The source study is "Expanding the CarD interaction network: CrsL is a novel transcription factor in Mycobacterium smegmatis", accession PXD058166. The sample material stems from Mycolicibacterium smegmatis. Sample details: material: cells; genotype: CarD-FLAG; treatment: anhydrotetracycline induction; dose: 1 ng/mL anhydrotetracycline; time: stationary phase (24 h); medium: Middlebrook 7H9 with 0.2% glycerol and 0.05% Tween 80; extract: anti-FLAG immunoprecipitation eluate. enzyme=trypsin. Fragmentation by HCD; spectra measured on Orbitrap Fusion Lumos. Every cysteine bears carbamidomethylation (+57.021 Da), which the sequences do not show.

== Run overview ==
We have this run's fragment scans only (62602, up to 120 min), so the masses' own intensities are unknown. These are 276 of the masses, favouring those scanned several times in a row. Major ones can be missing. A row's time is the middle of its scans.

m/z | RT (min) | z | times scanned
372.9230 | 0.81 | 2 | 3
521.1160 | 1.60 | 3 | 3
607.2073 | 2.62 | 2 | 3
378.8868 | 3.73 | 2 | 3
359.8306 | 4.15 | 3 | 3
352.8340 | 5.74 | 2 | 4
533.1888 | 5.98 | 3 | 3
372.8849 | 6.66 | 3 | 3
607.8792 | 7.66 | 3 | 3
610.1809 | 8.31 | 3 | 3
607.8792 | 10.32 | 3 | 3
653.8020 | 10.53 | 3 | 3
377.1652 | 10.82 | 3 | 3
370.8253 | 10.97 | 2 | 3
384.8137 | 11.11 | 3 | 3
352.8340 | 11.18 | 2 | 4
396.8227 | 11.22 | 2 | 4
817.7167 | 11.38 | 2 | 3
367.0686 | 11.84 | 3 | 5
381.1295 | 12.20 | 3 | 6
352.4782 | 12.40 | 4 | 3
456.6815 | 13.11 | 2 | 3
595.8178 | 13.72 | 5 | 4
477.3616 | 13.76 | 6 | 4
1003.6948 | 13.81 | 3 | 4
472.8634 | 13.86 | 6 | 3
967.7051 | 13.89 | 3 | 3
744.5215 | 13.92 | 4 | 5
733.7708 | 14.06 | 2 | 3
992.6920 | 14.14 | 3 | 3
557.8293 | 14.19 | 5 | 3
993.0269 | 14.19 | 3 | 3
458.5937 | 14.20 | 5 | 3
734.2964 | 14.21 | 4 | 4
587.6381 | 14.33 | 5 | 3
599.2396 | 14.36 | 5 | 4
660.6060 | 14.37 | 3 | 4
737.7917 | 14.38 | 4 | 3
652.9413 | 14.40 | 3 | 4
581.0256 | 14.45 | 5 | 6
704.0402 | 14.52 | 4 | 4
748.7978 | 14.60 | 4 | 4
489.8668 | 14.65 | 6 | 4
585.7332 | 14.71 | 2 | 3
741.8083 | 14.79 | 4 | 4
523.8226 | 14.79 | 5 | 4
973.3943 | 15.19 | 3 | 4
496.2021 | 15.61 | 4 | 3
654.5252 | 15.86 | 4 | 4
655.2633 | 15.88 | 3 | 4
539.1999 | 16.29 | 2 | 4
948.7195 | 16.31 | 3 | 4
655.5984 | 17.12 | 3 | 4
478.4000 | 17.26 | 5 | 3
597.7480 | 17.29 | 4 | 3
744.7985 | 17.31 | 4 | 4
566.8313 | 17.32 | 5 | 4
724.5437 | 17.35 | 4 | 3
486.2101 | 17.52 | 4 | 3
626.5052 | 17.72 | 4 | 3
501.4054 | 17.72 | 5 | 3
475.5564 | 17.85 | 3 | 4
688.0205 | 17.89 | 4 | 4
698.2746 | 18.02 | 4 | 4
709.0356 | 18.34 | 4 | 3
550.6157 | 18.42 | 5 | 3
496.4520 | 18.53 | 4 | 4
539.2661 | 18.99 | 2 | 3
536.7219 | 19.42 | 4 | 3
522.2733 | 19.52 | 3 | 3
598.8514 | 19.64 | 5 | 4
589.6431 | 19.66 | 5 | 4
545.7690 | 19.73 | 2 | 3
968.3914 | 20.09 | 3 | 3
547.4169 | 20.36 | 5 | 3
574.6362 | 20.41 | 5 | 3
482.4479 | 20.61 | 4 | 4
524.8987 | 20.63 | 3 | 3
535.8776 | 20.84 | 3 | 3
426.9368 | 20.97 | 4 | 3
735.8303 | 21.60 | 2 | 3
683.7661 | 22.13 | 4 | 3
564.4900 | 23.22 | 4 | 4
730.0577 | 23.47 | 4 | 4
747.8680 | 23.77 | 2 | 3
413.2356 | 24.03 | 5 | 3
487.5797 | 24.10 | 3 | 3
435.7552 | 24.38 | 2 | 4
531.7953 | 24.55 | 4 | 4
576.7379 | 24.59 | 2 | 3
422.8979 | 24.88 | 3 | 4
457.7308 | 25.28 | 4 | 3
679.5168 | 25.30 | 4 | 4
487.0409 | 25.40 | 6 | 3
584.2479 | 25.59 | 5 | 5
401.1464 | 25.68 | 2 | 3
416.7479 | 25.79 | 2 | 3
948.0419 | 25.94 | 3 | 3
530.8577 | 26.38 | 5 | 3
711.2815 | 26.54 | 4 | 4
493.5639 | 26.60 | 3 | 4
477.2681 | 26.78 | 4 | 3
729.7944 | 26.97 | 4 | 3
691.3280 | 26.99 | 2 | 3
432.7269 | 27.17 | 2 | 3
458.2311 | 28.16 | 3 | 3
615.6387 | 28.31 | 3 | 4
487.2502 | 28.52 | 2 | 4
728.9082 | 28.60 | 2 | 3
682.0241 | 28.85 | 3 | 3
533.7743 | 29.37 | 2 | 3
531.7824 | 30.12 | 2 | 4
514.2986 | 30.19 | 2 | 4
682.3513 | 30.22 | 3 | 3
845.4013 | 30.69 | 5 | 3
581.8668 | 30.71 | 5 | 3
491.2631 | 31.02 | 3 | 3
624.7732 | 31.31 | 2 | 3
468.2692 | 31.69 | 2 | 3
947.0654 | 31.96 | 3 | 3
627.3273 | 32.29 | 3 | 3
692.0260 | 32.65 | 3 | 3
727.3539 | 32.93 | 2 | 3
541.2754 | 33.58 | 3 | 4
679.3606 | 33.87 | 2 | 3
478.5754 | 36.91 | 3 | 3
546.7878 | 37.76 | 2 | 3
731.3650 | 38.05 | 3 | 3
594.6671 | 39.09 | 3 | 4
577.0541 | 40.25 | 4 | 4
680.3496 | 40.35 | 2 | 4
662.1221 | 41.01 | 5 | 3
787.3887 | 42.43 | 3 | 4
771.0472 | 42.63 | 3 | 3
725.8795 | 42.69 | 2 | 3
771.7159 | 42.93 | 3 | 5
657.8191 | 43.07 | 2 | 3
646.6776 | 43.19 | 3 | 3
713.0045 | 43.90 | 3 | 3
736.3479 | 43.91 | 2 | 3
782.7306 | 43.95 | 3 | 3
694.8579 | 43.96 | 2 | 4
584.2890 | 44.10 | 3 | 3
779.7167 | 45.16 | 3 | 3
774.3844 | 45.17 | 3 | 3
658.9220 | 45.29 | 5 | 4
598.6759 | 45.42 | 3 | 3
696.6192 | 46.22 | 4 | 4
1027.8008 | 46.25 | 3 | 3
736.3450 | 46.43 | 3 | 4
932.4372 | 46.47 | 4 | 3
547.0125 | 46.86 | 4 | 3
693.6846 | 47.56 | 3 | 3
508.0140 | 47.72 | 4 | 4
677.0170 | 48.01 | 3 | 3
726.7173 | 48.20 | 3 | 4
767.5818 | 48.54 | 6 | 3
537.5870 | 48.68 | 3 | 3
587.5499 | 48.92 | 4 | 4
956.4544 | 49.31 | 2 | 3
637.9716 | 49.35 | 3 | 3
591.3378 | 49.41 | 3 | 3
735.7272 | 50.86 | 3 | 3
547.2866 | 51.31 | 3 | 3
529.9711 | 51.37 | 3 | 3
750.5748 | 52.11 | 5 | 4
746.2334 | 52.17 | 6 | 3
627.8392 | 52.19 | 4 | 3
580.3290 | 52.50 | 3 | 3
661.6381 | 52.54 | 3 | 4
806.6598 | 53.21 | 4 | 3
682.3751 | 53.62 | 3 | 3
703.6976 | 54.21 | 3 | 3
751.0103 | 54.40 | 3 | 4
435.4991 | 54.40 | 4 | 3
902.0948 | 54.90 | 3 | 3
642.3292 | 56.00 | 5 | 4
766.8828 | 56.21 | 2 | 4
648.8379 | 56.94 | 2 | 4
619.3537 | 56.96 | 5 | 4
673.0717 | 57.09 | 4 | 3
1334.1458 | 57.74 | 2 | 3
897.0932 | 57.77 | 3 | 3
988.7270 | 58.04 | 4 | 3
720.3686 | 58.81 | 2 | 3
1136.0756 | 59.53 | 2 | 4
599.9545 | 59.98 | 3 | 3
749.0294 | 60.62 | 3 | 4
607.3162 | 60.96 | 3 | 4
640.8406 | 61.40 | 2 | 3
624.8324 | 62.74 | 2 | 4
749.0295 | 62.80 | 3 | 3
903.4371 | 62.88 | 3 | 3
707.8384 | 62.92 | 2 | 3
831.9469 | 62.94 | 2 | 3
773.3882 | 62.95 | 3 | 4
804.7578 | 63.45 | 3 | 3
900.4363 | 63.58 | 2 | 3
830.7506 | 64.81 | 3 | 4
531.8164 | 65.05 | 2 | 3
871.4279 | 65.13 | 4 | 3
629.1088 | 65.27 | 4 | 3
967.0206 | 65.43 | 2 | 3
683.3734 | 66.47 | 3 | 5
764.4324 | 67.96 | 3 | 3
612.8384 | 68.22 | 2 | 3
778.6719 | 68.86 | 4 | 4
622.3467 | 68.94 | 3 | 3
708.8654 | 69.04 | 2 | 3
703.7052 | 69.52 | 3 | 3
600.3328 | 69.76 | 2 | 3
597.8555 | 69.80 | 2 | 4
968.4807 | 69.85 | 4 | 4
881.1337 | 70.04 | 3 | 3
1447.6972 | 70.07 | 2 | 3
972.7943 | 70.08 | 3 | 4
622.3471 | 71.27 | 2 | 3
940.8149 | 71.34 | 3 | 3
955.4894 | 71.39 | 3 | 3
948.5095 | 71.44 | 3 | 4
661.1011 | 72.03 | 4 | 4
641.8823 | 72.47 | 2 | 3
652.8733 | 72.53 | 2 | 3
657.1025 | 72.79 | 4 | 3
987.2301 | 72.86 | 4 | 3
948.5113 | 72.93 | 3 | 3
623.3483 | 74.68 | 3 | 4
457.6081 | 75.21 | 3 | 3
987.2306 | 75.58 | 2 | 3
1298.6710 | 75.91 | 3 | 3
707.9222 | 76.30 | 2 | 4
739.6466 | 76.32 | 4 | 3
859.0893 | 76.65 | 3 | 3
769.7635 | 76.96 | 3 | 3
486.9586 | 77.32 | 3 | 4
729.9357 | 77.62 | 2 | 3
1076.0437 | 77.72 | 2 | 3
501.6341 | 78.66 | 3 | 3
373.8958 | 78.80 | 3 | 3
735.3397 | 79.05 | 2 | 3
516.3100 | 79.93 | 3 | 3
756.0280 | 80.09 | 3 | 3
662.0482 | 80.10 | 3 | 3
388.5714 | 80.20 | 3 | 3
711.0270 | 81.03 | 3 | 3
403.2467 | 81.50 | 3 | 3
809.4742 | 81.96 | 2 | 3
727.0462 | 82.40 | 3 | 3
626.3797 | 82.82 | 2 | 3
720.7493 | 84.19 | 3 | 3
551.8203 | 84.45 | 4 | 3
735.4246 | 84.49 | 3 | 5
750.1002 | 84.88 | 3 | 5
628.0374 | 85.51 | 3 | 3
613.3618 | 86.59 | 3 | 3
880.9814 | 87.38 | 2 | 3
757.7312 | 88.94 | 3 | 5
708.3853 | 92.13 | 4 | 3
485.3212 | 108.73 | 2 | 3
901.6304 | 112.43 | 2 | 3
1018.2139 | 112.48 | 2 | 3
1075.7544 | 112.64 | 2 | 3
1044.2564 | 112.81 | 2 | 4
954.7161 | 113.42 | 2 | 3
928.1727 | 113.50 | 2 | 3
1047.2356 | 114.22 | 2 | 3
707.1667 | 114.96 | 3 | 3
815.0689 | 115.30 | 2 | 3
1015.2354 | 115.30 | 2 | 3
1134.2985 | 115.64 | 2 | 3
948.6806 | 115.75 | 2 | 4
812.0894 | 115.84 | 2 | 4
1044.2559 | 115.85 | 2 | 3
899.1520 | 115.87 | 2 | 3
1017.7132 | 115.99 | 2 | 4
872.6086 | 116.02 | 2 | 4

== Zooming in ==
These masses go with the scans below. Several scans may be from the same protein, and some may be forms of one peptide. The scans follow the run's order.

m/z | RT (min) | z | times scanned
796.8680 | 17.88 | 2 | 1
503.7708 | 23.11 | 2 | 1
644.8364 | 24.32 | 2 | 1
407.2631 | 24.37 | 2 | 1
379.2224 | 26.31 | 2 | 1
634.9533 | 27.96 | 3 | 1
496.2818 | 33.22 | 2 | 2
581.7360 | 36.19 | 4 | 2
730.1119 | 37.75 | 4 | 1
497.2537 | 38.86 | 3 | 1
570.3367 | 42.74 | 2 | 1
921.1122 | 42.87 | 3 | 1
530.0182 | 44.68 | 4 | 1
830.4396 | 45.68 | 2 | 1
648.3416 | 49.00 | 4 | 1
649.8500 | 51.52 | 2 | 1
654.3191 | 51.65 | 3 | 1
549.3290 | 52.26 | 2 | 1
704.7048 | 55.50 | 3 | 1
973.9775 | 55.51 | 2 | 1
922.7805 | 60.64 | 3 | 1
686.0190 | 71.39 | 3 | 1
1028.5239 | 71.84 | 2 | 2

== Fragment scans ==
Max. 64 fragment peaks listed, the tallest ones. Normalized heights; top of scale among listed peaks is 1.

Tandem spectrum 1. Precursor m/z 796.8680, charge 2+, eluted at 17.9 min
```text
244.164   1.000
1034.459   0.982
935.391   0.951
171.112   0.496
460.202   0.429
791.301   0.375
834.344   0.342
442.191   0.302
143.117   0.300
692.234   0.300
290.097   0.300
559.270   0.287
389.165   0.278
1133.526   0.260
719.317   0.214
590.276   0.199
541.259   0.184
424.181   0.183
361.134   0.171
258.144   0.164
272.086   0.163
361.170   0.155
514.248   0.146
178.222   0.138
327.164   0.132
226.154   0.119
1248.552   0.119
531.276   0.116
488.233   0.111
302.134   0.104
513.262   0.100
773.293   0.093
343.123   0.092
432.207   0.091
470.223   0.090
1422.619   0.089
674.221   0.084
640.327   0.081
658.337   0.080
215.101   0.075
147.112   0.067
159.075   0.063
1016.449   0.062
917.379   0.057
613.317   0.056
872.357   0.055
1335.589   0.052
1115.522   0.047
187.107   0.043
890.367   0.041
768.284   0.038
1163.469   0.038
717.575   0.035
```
Peptide call: VASSDVVTDEGSSDPK
P(correct): 0.99
Source protein: Serine-threonine protein kinase (MSMEG_2410, A0QV12)
Assigned peaks:
* 147.112 = y1
* 244.164 = y2
* 590.276 = y6
* 719.317 = y7
* 834.344 = y8
* 935.391 = y9
* 1034.459 = y10
* 1133.526 = y11
* 1248.552 = y12
* 1335.589 = y13
* 1422.619 = y14
* 171.112 = b2
* 258.144 = b3
* 460.202 = b5
* 559.270 = b6
* 658.337 = b7
* 226.154 = y2-H2O
* 917.379 = y9-H2O
* 1016.449 = y10-H2O
* 1115.522 = y11-H2O
* 327.164 = b4-H2O
* 442.191 = b5-H2O
* 541.259 = b6-H2O
* 640.327 = b7-H2O
* 143.117 = a2
* 432.207 = a5
* 531.276 = a6
* 159.075 = internal AS
* 187.107 = internal DV-CO
* 215.101 = internal DV
* 272.086 = internal SSD-H2O
* 290.097 = internal SSD
* 302.134 = internal SDV
* 361.134 = internal ASSD
* 389.165 = internal SSDV

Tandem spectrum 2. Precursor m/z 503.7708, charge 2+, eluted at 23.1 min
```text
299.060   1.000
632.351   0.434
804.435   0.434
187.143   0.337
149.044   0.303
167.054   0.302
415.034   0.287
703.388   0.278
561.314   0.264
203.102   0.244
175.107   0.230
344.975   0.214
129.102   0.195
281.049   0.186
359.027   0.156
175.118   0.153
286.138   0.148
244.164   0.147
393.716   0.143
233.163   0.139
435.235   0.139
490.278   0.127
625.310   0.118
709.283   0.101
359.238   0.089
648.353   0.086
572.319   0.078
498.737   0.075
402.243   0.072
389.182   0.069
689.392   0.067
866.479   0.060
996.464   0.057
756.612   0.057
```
Peptide call: TTTAAAMALR
P(correct): 0.99
Source protein: Anion-transporting ATPase (MSMEI_6034, I7GFH8)
Assigned peaks:
* 175.118 = y1
* 359.238 = y3
* 490.278 = y4
* 561.314 = y5
* 632.351 = y6
* 703.388 = y7
* 804.435 = y8
* 203.102 = b2
* 393.716 = y8-H2O++
* 286.138 = b3-H2O
* 175.107 = a2

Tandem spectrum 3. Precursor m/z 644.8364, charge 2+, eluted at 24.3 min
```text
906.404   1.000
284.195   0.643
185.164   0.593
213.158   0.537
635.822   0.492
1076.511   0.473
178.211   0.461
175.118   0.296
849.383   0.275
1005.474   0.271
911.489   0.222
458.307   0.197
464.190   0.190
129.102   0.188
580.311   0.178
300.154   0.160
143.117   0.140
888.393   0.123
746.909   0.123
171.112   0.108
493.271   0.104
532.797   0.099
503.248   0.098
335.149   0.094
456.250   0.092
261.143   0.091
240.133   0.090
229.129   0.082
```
Peptide call: VIAVGGQTVECR
P(correct): 0.99
Source protein: Signal peptidase I (lepB, I7FJA4)
Assigned peaks:
* 175.118 = y1
* 335.149 = y2
* 464.190 = y3
* 849.383 = y7
* 906.404 = y8
* 1005.474 = y9
* 1076.511 = y10
* 213.158 = b2
* 284.195 = b3
* 888.393 = y8-H2O
* 185.164 = a2
* 143.117 = internal AV-CO
* 171.112 = internal AV

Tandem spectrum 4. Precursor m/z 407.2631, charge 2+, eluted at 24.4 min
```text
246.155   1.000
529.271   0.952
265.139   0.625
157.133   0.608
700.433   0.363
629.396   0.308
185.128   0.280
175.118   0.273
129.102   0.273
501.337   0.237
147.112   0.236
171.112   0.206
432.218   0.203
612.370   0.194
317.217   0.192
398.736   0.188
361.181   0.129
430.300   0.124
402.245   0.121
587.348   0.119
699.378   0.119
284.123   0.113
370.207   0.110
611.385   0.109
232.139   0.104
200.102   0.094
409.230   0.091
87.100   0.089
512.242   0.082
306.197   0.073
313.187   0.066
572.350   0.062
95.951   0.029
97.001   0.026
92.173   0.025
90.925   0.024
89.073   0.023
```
Peptide call: LAQALGIK
P(correct): 0.99
Source protein: Anion-transporting ATPase (MSMEI_6034, I7GFH8)
Assigned peaks:
* 147.112 = y1
* 317.217 = y3
* 430.300 = y4
* 501.337 = y5
* 629.396 = y6
* 700.433 = y7
* 185.128 = b2
* 313.187 = b3
* 129.102 = y1-H2O
* 612.370 = y6-NH3
* 157.133 = a2
* 370.207 = internal QALG

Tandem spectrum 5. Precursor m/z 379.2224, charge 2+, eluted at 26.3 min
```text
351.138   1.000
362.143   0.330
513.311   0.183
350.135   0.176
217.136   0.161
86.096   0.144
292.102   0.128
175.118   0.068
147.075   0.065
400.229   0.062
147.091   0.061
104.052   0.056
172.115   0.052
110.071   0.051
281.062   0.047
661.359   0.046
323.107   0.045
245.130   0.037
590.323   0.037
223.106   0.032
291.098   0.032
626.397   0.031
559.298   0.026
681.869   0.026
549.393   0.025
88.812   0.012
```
Peptide call: MLLAPGR
P(correct): 0.98
Source protein: Anion-transporting ATPase (MSMEI_6034, I7GFH8)
Assigned peaks:
* 175.118 = y1
* 400.229 = y4
* 513.311 = y5
* 626.397 = y6
* 245.130 = b2
* 217.136 = a2
* 86.096 = imm(L/I)
* 104.052 = imm(M)

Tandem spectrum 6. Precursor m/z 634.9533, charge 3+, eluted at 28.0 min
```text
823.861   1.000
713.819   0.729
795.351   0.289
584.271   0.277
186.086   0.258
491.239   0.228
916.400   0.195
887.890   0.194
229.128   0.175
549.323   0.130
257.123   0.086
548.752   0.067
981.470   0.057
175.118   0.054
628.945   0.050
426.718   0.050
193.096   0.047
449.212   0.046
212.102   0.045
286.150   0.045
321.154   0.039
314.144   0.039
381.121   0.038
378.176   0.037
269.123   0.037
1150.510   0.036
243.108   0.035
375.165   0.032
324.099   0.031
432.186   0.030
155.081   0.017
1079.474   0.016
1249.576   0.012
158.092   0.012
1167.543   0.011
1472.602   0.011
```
Peptide call: AGGAGYCVADESTDAFRR
P(correct): 0.99
Source protein: Serine-threonine protein kinase (MSMEG_2410, A0QV12)
Assigned peaks:
* 175.118 = y1
* 549.323 = y4
* 426.718 = y7++
* 981.470 = y8
* 491.239 = y8++
* 548.752 = y9++
* 1167.543 = y10
* 584.271 = y10++
* 713.819 = y12++
* 795.351 = y13++
* 823.861 = y14++
* 887.890 = y16++
* 916.400 = y17++
* 186.086 = b3
* 257.123 = b4
* 314.144 = b5
* 1079.474 = y9-NH3
* 1150.510 = y10-NH3
* 1249.576 = y11-NH3
* 158.092 = a3
* 229.128 = a4
* 286.150 = a5
* 628.945 = prec-H2O+++
* 243.108 = internal GGAG
* 324.099 = internal YC
* 381.121 = internal GYC

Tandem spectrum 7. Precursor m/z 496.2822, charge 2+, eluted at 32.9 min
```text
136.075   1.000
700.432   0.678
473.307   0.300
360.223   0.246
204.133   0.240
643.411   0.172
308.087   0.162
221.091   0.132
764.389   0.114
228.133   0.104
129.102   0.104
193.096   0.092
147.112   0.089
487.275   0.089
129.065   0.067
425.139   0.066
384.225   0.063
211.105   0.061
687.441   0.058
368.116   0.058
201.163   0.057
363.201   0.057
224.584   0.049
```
Peptide call: AGYGGIIGVGK
P(correct): 0.99
Source protein: Probable cytosol aminopeptidase (pepA, A0R069)
Assigned peaks:
* 147.112 = y1
* 204.133 = y2
* 360.223 = y4
* 473.307 = y5
* 643.411 = y7
* 700.432 = y8
* 129.065 = b2
* 129.102 = y1-H2O
* 487.275 = prec-H2O++
* 193.096 = internal GY-CO
* 221.091 = internal GY
* 228.133 = internal GGI
* 136.075 = imm(Y)

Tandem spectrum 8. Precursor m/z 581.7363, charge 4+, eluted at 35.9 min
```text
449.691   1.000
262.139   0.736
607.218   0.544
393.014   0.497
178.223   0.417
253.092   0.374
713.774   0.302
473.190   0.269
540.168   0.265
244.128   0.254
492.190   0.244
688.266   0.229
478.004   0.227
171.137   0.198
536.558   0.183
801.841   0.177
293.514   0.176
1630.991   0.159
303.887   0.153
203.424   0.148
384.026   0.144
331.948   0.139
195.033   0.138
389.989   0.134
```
Peptide call: not identified

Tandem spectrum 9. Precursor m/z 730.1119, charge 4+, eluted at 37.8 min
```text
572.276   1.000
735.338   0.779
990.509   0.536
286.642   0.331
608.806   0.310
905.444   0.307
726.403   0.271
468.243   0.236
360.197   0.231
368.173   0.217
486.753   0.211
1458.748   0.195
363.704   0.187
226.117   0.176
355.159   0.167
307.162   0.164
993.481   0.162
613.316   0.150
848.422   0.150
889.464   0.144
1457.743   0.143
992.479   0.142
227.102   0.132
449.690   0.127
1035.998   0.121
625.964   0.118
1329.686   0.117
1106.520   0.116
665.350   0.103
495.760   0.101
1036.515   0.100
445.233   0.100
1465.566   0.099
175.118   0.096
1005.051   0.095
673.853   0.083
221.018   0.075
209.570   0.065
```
Peptide call: RFHTALYTPELQPQENSGIYPDNAR
P(correct): 0.99
Source protein: Serine-threonine protein kinase (MSMEG_2410, A0QV12)
Assigned peaks:
* 175.118 = y1
* 360.197 = y3
* 572.276 = y5
* 286.642 = y5++
* 735.338 = y6
* 368.173 = y6++
* 848.422 = y7
* 905.444 = y8
* 992.479 = y9
* 1106.520 = y10
* 613.316 = b5
* 307.162 = b5++
* 726.403 = b6
* 363.704 = b6++
* 889.464 = b7
* 445.233 = b7++
* 990.509 = b8
* 495.760 = b8++
* 608.806 = b10++
* 1329.686 = b11
* 665.350 = b11++
* 1457.743 = b12
* 486.753 = b8-H2O++
* 226.117 = internal QP
* 227.102 = internal PE
* 355.159 = internal PQE
* 468.243 = internal PELQ
* 993.481 = y9 M+1
* 1458.748 = b12 M+1

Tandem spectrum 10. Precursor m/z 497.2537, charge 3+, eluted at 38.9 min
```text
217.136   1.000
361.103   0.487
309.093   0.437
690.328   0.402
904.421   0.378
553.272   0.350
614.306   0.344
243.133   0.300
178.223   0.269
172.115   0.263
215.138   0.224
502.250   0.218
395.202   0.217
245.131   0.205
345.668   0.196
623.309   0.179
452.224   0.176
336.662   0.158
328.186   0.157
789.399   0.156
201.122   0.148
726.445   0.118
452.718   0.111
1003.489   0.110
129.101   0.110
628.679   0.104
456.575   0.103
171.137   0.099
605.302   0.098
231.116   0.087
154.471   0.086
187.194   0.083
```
Peptide call: MLELVDVHTGYGR
P(correct): 0.99
Source protein: Urea ABC transporter, ATPase subunit UrtE (MSMEI_2903, I7G125)
Assigned peaks:
* 395.202 = y3
* 452.224 = y4
* 553.272 = y5
* 690.328 = y6
* 345.668 = y6++
* 789.399 = y7
* 904.421 = y8
* 452.718 = y8++
* 1003.489 = y9
* 502.250 = y9++
* 623.309 = y11++
* 245.131 = b2
* 336.662 = y6-H2O++
* 614.306 = y11-H2O++
* 217.136 = a2
* 215.138 = internal LE-CO
* 243.133 = internal LE
* 328.186 = internal LVD

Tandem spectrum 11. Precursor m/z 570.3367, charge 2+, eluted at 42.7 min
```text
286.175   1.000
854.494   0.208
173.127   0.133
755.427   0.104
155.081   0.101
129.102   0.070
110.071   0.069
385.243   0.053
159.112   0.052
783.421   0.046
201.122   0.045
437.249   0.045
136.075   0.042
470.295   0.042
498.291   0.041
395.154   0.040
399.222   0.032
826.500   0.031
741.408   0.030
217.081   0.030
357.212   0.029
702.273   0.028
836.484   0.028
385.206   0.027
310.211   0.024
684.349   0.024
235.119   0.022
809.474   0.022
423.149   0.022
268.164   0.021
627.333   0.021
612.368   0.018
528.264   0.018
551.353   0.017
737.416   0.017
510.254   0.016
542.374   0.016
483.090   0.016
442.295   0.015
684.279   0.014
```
Peptide call: VKEIVGEVPGL
P(correct): 0.90
Source protein: Serine-threonine protein kinase (MSMEG_2410, A0QV12)
Assigned peaks:
* 286.175 = y3
* 385.243 = y4
* 357.212 = b3
* 470.295 = b4
* 755.427 = b7
* 854.494 = b8
* 268.164 = y3-H2O
* 551.353 = b5-H2O
* 737.416 = b7-H2O
* 836.484 = b8-H2O
* 826.500 = a8
* 155.081 = internal PG
* 385.206 = internal VGEV
* 399.222 = internal EIVG

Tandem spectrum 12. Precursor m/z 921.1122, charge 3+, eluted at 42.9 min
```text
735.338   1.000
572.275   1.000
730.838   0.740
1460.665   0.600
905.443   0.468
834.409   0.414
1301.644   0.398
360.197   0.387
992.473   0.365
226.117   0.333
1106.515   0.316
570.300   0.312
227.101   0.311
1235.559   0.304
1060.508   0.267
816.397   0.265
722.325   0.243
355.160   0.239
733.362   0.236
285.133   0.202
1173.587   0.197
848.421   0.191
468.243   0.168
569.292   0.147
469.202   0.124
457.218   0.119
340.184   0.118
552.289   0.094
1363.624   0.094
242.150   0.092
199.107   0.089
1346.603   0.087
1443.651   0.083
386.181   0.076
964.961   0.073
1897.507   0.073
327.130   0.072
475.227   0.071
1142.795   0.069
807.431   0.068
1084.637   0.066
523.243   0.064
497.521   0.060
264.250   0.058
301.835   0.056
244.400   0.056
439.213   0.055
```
Against scan 9, this peptide measures about 156.10 Da lighter. The peaks in common include that scan's y3, y5, y6, y7, y8, y9 and y10. Moved by the same mass: that scan's b5 to 457.218 (b4 here), b6 to 570.300 (b5 here), b7 to 733.362 (b6 here), b8 to 834.409 (b7 here), b11 to 1173.587 (b10 here).
Peptide call: FHTALYTPELQPQENSGIYPDNAR
P(correct): 0.99
Source protein: Serine-threonine protein kinase (MSMEG_2410, A0QV12)
Assigned peaks:
* 360.197 = y3
* 475.227 = y4
* 572.275 = y5
* 735.338 = y6
* 848.421 = y7
* 905.443 = y8
* 992.473 = y9
* 1106.515 = y10
* 1235.559 = y11
* 1363.624 = y12
* 1460.665 = y13
* 730.838 = y13++
* 285.133 = b2
* 386.181 = b3
* 457.218 = b4
* 570.300 = b5
* 733.362 = b6
* 834.409 = b7
* 1060.508 = b9
* 1173.587 = b10
* 1301.644 = b11
* 1443.651 = y13-NH3
* 722.325 = y13-NH3++
* 552.289 = b5-H2O
* 816.397 = b7-H2O
* 199.107 = internal TP
* 226.117 = internal QP
* 227.101 = internal PE
* 242.150 = internal LQ
* 327.130 = internal PDN
* 340.184 = internal PEL
* 355.160 = internal PQE
* 468.243 = internal PELQ
* 469.202 = internal PQEN

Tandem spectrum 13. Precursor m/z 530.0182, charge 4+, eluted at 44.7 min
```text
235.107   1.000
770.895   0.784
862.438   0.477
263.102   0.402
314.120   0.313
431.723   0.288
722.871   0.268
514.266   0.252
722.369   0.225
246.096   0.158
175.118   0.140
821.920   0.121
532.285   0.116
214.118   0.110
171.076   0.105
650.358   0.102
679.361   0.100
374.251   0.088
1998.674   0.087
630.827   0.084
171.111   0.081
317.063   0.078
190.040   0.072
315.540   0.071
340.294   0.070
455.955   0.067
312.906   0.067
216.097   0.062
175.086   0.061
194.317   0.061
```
Peptide call: DFVNTPPSHLFPDEFAKR
P(correct): 0.90
Source protein: Probable cytosol aminopeptidase (pepA, A0R069)
Assigned peaks:
* 175.118 = y1
* 374.251 = y3
* 650.358 = y5
* 862.438 = y7
* 431.723 = y7++
* 722.369 = y12++
* 770.895 = y13++
* 514.266 = y13+++
* 263.102 = b2
* 235.107 = a2
* 214.118 = internal VN
* 216.097 = internal NT
* 532.285 = internal PPSHL
* 722.871 = y12++ M+1

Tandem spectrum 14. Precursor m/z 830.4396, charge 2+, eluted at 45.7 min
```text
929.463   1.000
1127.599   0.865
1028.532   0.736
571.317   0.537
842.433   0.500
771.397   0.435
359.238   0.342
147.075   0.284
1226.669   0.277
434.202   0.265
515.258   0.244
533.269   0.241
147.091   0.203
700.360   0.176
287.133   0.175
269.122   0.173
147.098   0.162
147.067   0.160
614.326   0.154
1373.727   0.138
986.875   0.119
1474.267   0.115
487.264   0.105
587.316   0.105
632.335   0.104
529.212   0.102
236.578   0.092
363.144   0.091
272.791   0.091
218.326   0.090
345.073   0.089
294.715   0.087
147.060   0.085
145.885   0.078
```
Peptide call: GTQFVVVSAAEPDALR
P(correct): 0.99
Source protein: Anion-transporting ATPase (MSMEI_6034, I7GFH8)
Assigned peaks:
* 359.238 = y3
* 571.317 = y5
* 700.360 = y6
* 771.397 = y7
* 842.433 = y8
* 929.463 = y9
* 1028.532 = y10
* 1127.599 = y11
* 1226.669 = y12
* 1373.727 = y13
* 287.133 = b3
* 434.202 = b4
* 533.269 = b5
* 632.335 = b6
* 269.122 = b3-H2O
* 515.258 = b5-H2O
* 614.326 = b6-H2O

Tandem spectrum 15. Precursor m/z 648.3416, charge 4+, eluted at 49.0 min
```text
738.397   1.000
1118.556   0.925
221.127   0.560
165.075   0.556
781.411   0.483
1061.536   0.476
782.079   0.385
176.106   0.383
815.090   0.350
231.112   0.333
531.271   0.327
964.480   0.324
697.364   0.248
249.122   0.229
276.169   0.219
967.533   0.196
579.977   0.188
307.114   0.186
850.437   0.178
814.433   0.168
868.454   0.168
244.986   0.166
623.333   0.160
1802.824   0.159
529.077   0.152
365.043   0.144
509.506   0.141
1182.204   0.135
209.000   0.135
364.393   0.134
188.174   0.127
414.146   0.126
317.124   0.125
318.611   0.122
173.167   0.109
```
Peptide call: FTEPRPGDVVVFKGPPSWNIGYK
P(correct): 0.90
Source protein: Signal peptidase I (lepB, I7FJA4)
Assigned peaks:
* 964.480 = y8
* 1061.536 = y9
* 531.271 = y9++
* 1118.556 = y10
* 697.364 = y12++
* 738.397 = y20+++
* 781.411 = y21+++
* 815.090 = y22+++
* 249.122 = b2
* 231.112 = b2-H2O
* 221.127 = a2
* 276.169 = internal FK

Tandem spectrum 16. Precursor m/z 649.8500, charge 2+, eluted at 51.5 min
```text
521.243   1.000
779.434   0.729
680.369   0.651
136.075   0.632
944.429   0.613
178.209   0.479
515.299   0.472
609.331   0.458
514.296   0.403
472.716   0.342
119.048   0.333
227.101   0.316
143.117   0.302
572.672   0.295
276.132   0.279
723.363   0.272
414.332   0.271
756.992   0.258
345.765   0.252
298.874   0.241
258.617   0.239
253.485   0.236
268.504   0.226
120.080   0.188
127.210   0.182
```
Peptide call: FAGMLVAGTYLR
P(correct): 0.90
Source protein: Probable cytosol aminopeptidase (pepA, A0R069)
Assigned peaks:
* 609.331 = y5
* 680.369 = y6
* 779.434 = y7
* 276.132 = b3
* 120.080 = imm(F)
* 136.075 = imm(Y)

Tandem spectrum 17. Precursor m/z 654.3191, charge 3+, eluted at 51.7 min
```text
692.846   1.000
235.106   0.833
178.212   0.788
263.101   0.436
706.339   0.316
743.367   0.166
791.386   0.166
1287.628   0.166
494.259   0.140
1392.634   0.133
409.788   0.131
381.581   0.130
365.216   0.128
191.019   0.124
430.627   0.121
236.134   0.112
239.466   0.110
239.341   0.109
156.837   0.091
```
Relative to scan 13, this peptide measures about 156.11 Da lighter. Shared peaks include scan 13's b2. Moved by the same mass, divided by the ion's charge: that scan's y5 to 494.259 (y4 here), y7 to 706.339 (y6 here), y13++ to 692.846 (y12++ here).
Peptide call: DFVNTPPSHLFPDEFAK
P(correct): 0.90
Source protein: Probable cytosol aminopeptidase (pepA, A0R069)
Assigned peaks:
* 365.216 = y3
* 494.259 = y4
* 706.339 = y6
* 1287.628 = y11
* 692.846 = y12++
* 743.367 = y13++
* 263.101 = b2
* 791.386 = y14-H2O++
* 235.106 = a2

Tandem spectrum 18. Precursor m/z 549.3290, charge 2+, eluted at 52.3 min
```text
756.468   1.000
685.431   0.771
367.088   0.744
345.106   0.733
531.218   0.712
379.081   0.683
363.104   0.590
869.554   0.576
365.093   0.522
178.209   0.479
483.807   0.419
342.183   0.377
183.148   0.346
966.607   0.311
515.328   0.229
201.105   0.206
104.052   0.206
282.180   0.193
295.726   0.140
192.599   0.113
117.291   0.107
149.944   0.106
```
Peptide call: MPLAGLILNR
P(correct): 0.99
Source protein: Anion-transporting ATPase (MSMEI_6034, I7GFH8)
Assigned peaks:
* 515.328 = y4
* 685.431 = y6
* 756.468 = y7
* 869.554 = y8
* 966.607 = y9
* 483.807 = y9++
* 342.183 = b3
* 201.105 = a2
* 282.180 = internal PLA
* 104.052 = imm(M)

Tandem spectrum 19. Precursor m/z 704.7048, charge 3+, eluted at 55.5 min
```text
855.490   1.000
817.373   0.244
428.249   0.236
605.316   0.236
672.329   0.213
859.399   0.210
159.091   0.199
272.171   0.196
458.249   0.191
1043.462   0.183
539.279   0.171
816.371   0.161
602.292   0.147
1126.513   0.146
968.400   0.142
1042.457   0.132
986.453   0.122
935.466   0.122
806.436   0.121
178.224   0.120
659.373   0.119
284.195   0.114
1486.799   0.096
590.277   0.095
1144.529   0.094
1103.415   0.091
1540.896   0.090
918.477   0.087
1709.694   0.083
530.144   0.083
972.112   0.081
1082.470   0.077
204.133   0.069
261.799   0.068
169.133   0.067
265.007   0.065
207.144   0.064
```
Peptide call: GLLCTGDPTAGTIPVENVIGK
P(correct): 0.90
Source protein: Signal peptidase I (lepB, I7FJA4)
Assigned peaks:
* 204.133 = y2
* 659.373 = y6
* 855.490 = y8
* 428.249 = y8++
* 284.195 = b3
* 602.292 = b6
* 986.453 = b10
* 1043.462 = b11
* 1144.529 = b12
* 1126.513 = b12-H2O
* 539.279 = internal PVENV

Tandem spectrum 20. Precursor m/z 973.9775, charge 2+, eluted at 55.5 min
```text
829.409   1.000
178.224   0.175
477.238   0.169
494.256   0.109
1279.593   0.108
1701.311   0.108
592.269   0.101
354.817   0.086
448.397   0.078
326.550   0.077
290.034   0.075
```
Peptide call: STTPPALDMGSILADTSNR
P(correct): 0.60
Source protein: Anion-transporting ATPase (MSMEI_6034, I7GFH8), if the peptide is right
Assigned peaks:
* 477.238 = y4
* 592.269 = y5
* 1279.593 = y12
* 829.409 = y16++

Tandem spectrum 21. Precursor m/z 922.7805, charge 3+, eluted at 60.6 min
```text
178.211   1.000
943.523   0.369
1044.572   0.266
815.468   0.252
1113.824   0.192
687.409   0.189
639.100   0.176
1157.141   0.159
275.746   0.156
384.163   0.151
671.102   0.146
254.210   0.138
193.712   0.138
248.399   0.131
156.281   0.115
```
Peptide call: ACEDNPDYLIETSTLTGAQTVALGAR
P(correct): 0.60
Source protein: Probable cytosol aminopeptidase (pepA, A0R069), if the peptide is right
Assigned peaks:
* 687.409 = y7
* 815.468 = y8
* 943.523 = y10
* 1044.572 = y11

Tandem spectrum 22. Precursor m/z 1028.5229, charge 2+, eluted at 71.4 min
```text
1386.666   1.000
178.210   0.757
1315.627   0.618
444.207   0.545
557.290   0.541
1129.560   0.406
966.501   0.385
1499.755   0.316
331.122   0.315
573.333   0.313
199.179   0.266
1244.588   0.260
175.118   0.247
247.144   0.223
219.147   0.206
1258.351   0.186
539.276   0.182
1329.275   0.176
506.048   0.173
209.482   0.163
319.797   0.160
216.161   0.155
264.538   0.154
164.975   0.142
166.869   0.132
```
Peptide call: LIDSGAIAADYYMVGILDR
P(correct): 0.90
Source protein: Serine-threonine protein kinase (MSMEG_2410, A0QV12)
Assigned peaks:
* 175.118 = y1
* 573.333 = y5
* 966.501 = y8
* 1129.560 = y9
* 1244.588 = y10
* 1315.627 = y11
* 1386.666 = y12
* 1499.755 = y13
* 557.290 = b6
* 539.276 = b6-H2O
* 199.179 = a2
* 331.122 = internal DSGA

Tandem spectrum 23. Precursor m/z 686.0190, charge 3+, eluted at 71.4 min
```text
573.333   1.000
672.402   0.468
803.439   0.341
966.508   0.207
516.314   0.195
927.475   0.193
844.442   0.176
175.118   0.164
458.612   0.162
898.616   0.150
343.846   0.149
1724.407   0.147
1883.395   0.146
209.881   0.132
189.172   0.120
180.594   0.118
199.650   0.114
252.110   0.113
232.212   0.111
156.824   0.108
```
The same neutral mass as scan 22, in a different charge state and at about the same time. Recurring here: scan 22's y1, y5 and y8.
Peptide call: LIDSGAIAADYYMVGILDR
P(correct): 0.90
Source protein: Serine-threonine protein kinase (MSMEG_2410, A0QV12)
Assigned peaks:
* 175.118 = y1
* 516.314 = y4
* 573.333 = y5
* 672.402 = y6
* 803.439 = y7
* 966.508 = y8
* 927.475 = b10

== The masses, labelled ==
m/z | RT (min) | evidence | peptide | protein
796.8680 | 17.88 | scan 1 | VASSDVVTDEGSSDPK | Serine-threonine protein kinase (A0QV12)
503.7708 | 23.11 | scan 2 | TTTAAAMALR | Anion-transporting ATPase (I7GFH8)
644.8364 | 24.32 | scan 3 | VIAVGGQTVECR | lepB
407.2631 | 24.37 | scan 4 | LAQALGIK | Anion-transporting ATPase (I7GFH8)
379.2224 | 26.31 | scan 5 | MLLAPGR | Anion-transporting ATPase (I7GFH8)
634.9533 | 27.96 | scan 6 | AGGAGYCVADESTDAFRR | Serine-threonine protein kinase (A0QV12)
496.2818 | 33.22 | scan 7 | AGYGGIIGVGK | pepA
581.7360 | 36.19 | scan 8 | not assigned | -
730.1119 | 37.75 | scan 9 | RFHTALYTPELQPQENSGIYPDNAR | Serine-threonine protein kinase (A0QV12)
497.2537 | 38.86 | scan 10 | MLELVDVHTGYGR | Urea ABC transporter, ATPase subunit UrtE (I7G125)
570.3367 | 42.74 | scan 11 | VKEIVGEVPGL | Serine-threonine protein kinase (A0QV12)
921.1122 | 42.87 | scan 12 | FHTALYTPELQPQENSGIYPDNAR | Serine-threonine protein kinase (A0QV12)
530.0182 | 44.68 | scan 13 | DFVNTPPSHLFPDEFAKR | pepA
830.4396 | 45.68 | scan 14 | GTQFVVVSAAEPDALR | Anion-transporting ATPase (I7GFH8)
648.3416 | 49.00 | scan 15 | FTEPRPGDVVVFKGPPSWNIGYK | lepB
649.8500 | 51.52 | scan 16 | FAGMLVAGTYLR | pepA
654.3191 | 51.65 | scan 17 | DFVNTPPSHLFPDEFAK | pepA
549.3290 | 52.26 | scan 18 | MPLAGLILNR | Anion-transporting ATPase (I7GFH8)
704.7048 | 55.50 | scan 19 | GLLCTGDPTAGTIPVENVIGK | lepB
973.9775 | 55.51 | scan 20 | STTPPALDMGSILADTSNR (uncertain) | Anion-transporting ATPase (I7GFH8), if the peptide is right
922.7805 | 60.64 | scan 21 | ACEDNPDYLIETSTLTGAQTVALGAR (uncertain) | pepA, if the peptide is right
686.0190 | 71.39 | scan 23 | LIDSGAIAADYYMVGILDR | Serine-threonine protein kinase (A0QV12)
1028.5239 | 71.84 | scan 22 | LIDSGAIAADYYMVGILDR | Serine-threonine protein kinase (A0QV12)

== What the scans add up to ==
- Scans 1, 6, 9, 11, 12, 22 and 23: 6 peptides of Serine-threonine protein kinase (MSMEG_2410, A0QV12). These scans cover residues 60-75, 103-121, 130-171 and 232-242 of its 242 residues.
- Scans 2, 4, 5, 14 and 18: 5 peptides of Anion-transporting ATPase (MSMEI_6034, I7GFH8). These scans cover residues 33-42, 61-68, 182-188, 246-261 and 275-284 of its 376 residues. Scan 20 may belong here too.
- Scans 3, 15 and 19: 3 peptides of Signal peptidase I (lepB, I7FJA4). These scans cover residues 110-132, 165-176 and 249-269 of its 292 residues.
- Scans 7, 13, 16 and 17: 4 peptides of Probable cytosol aminopeptidase (pepA, A0R069). These scans cover residues 205-222, 245-255 and 457-468 of its 519 residues. Scan 21 may belong here too.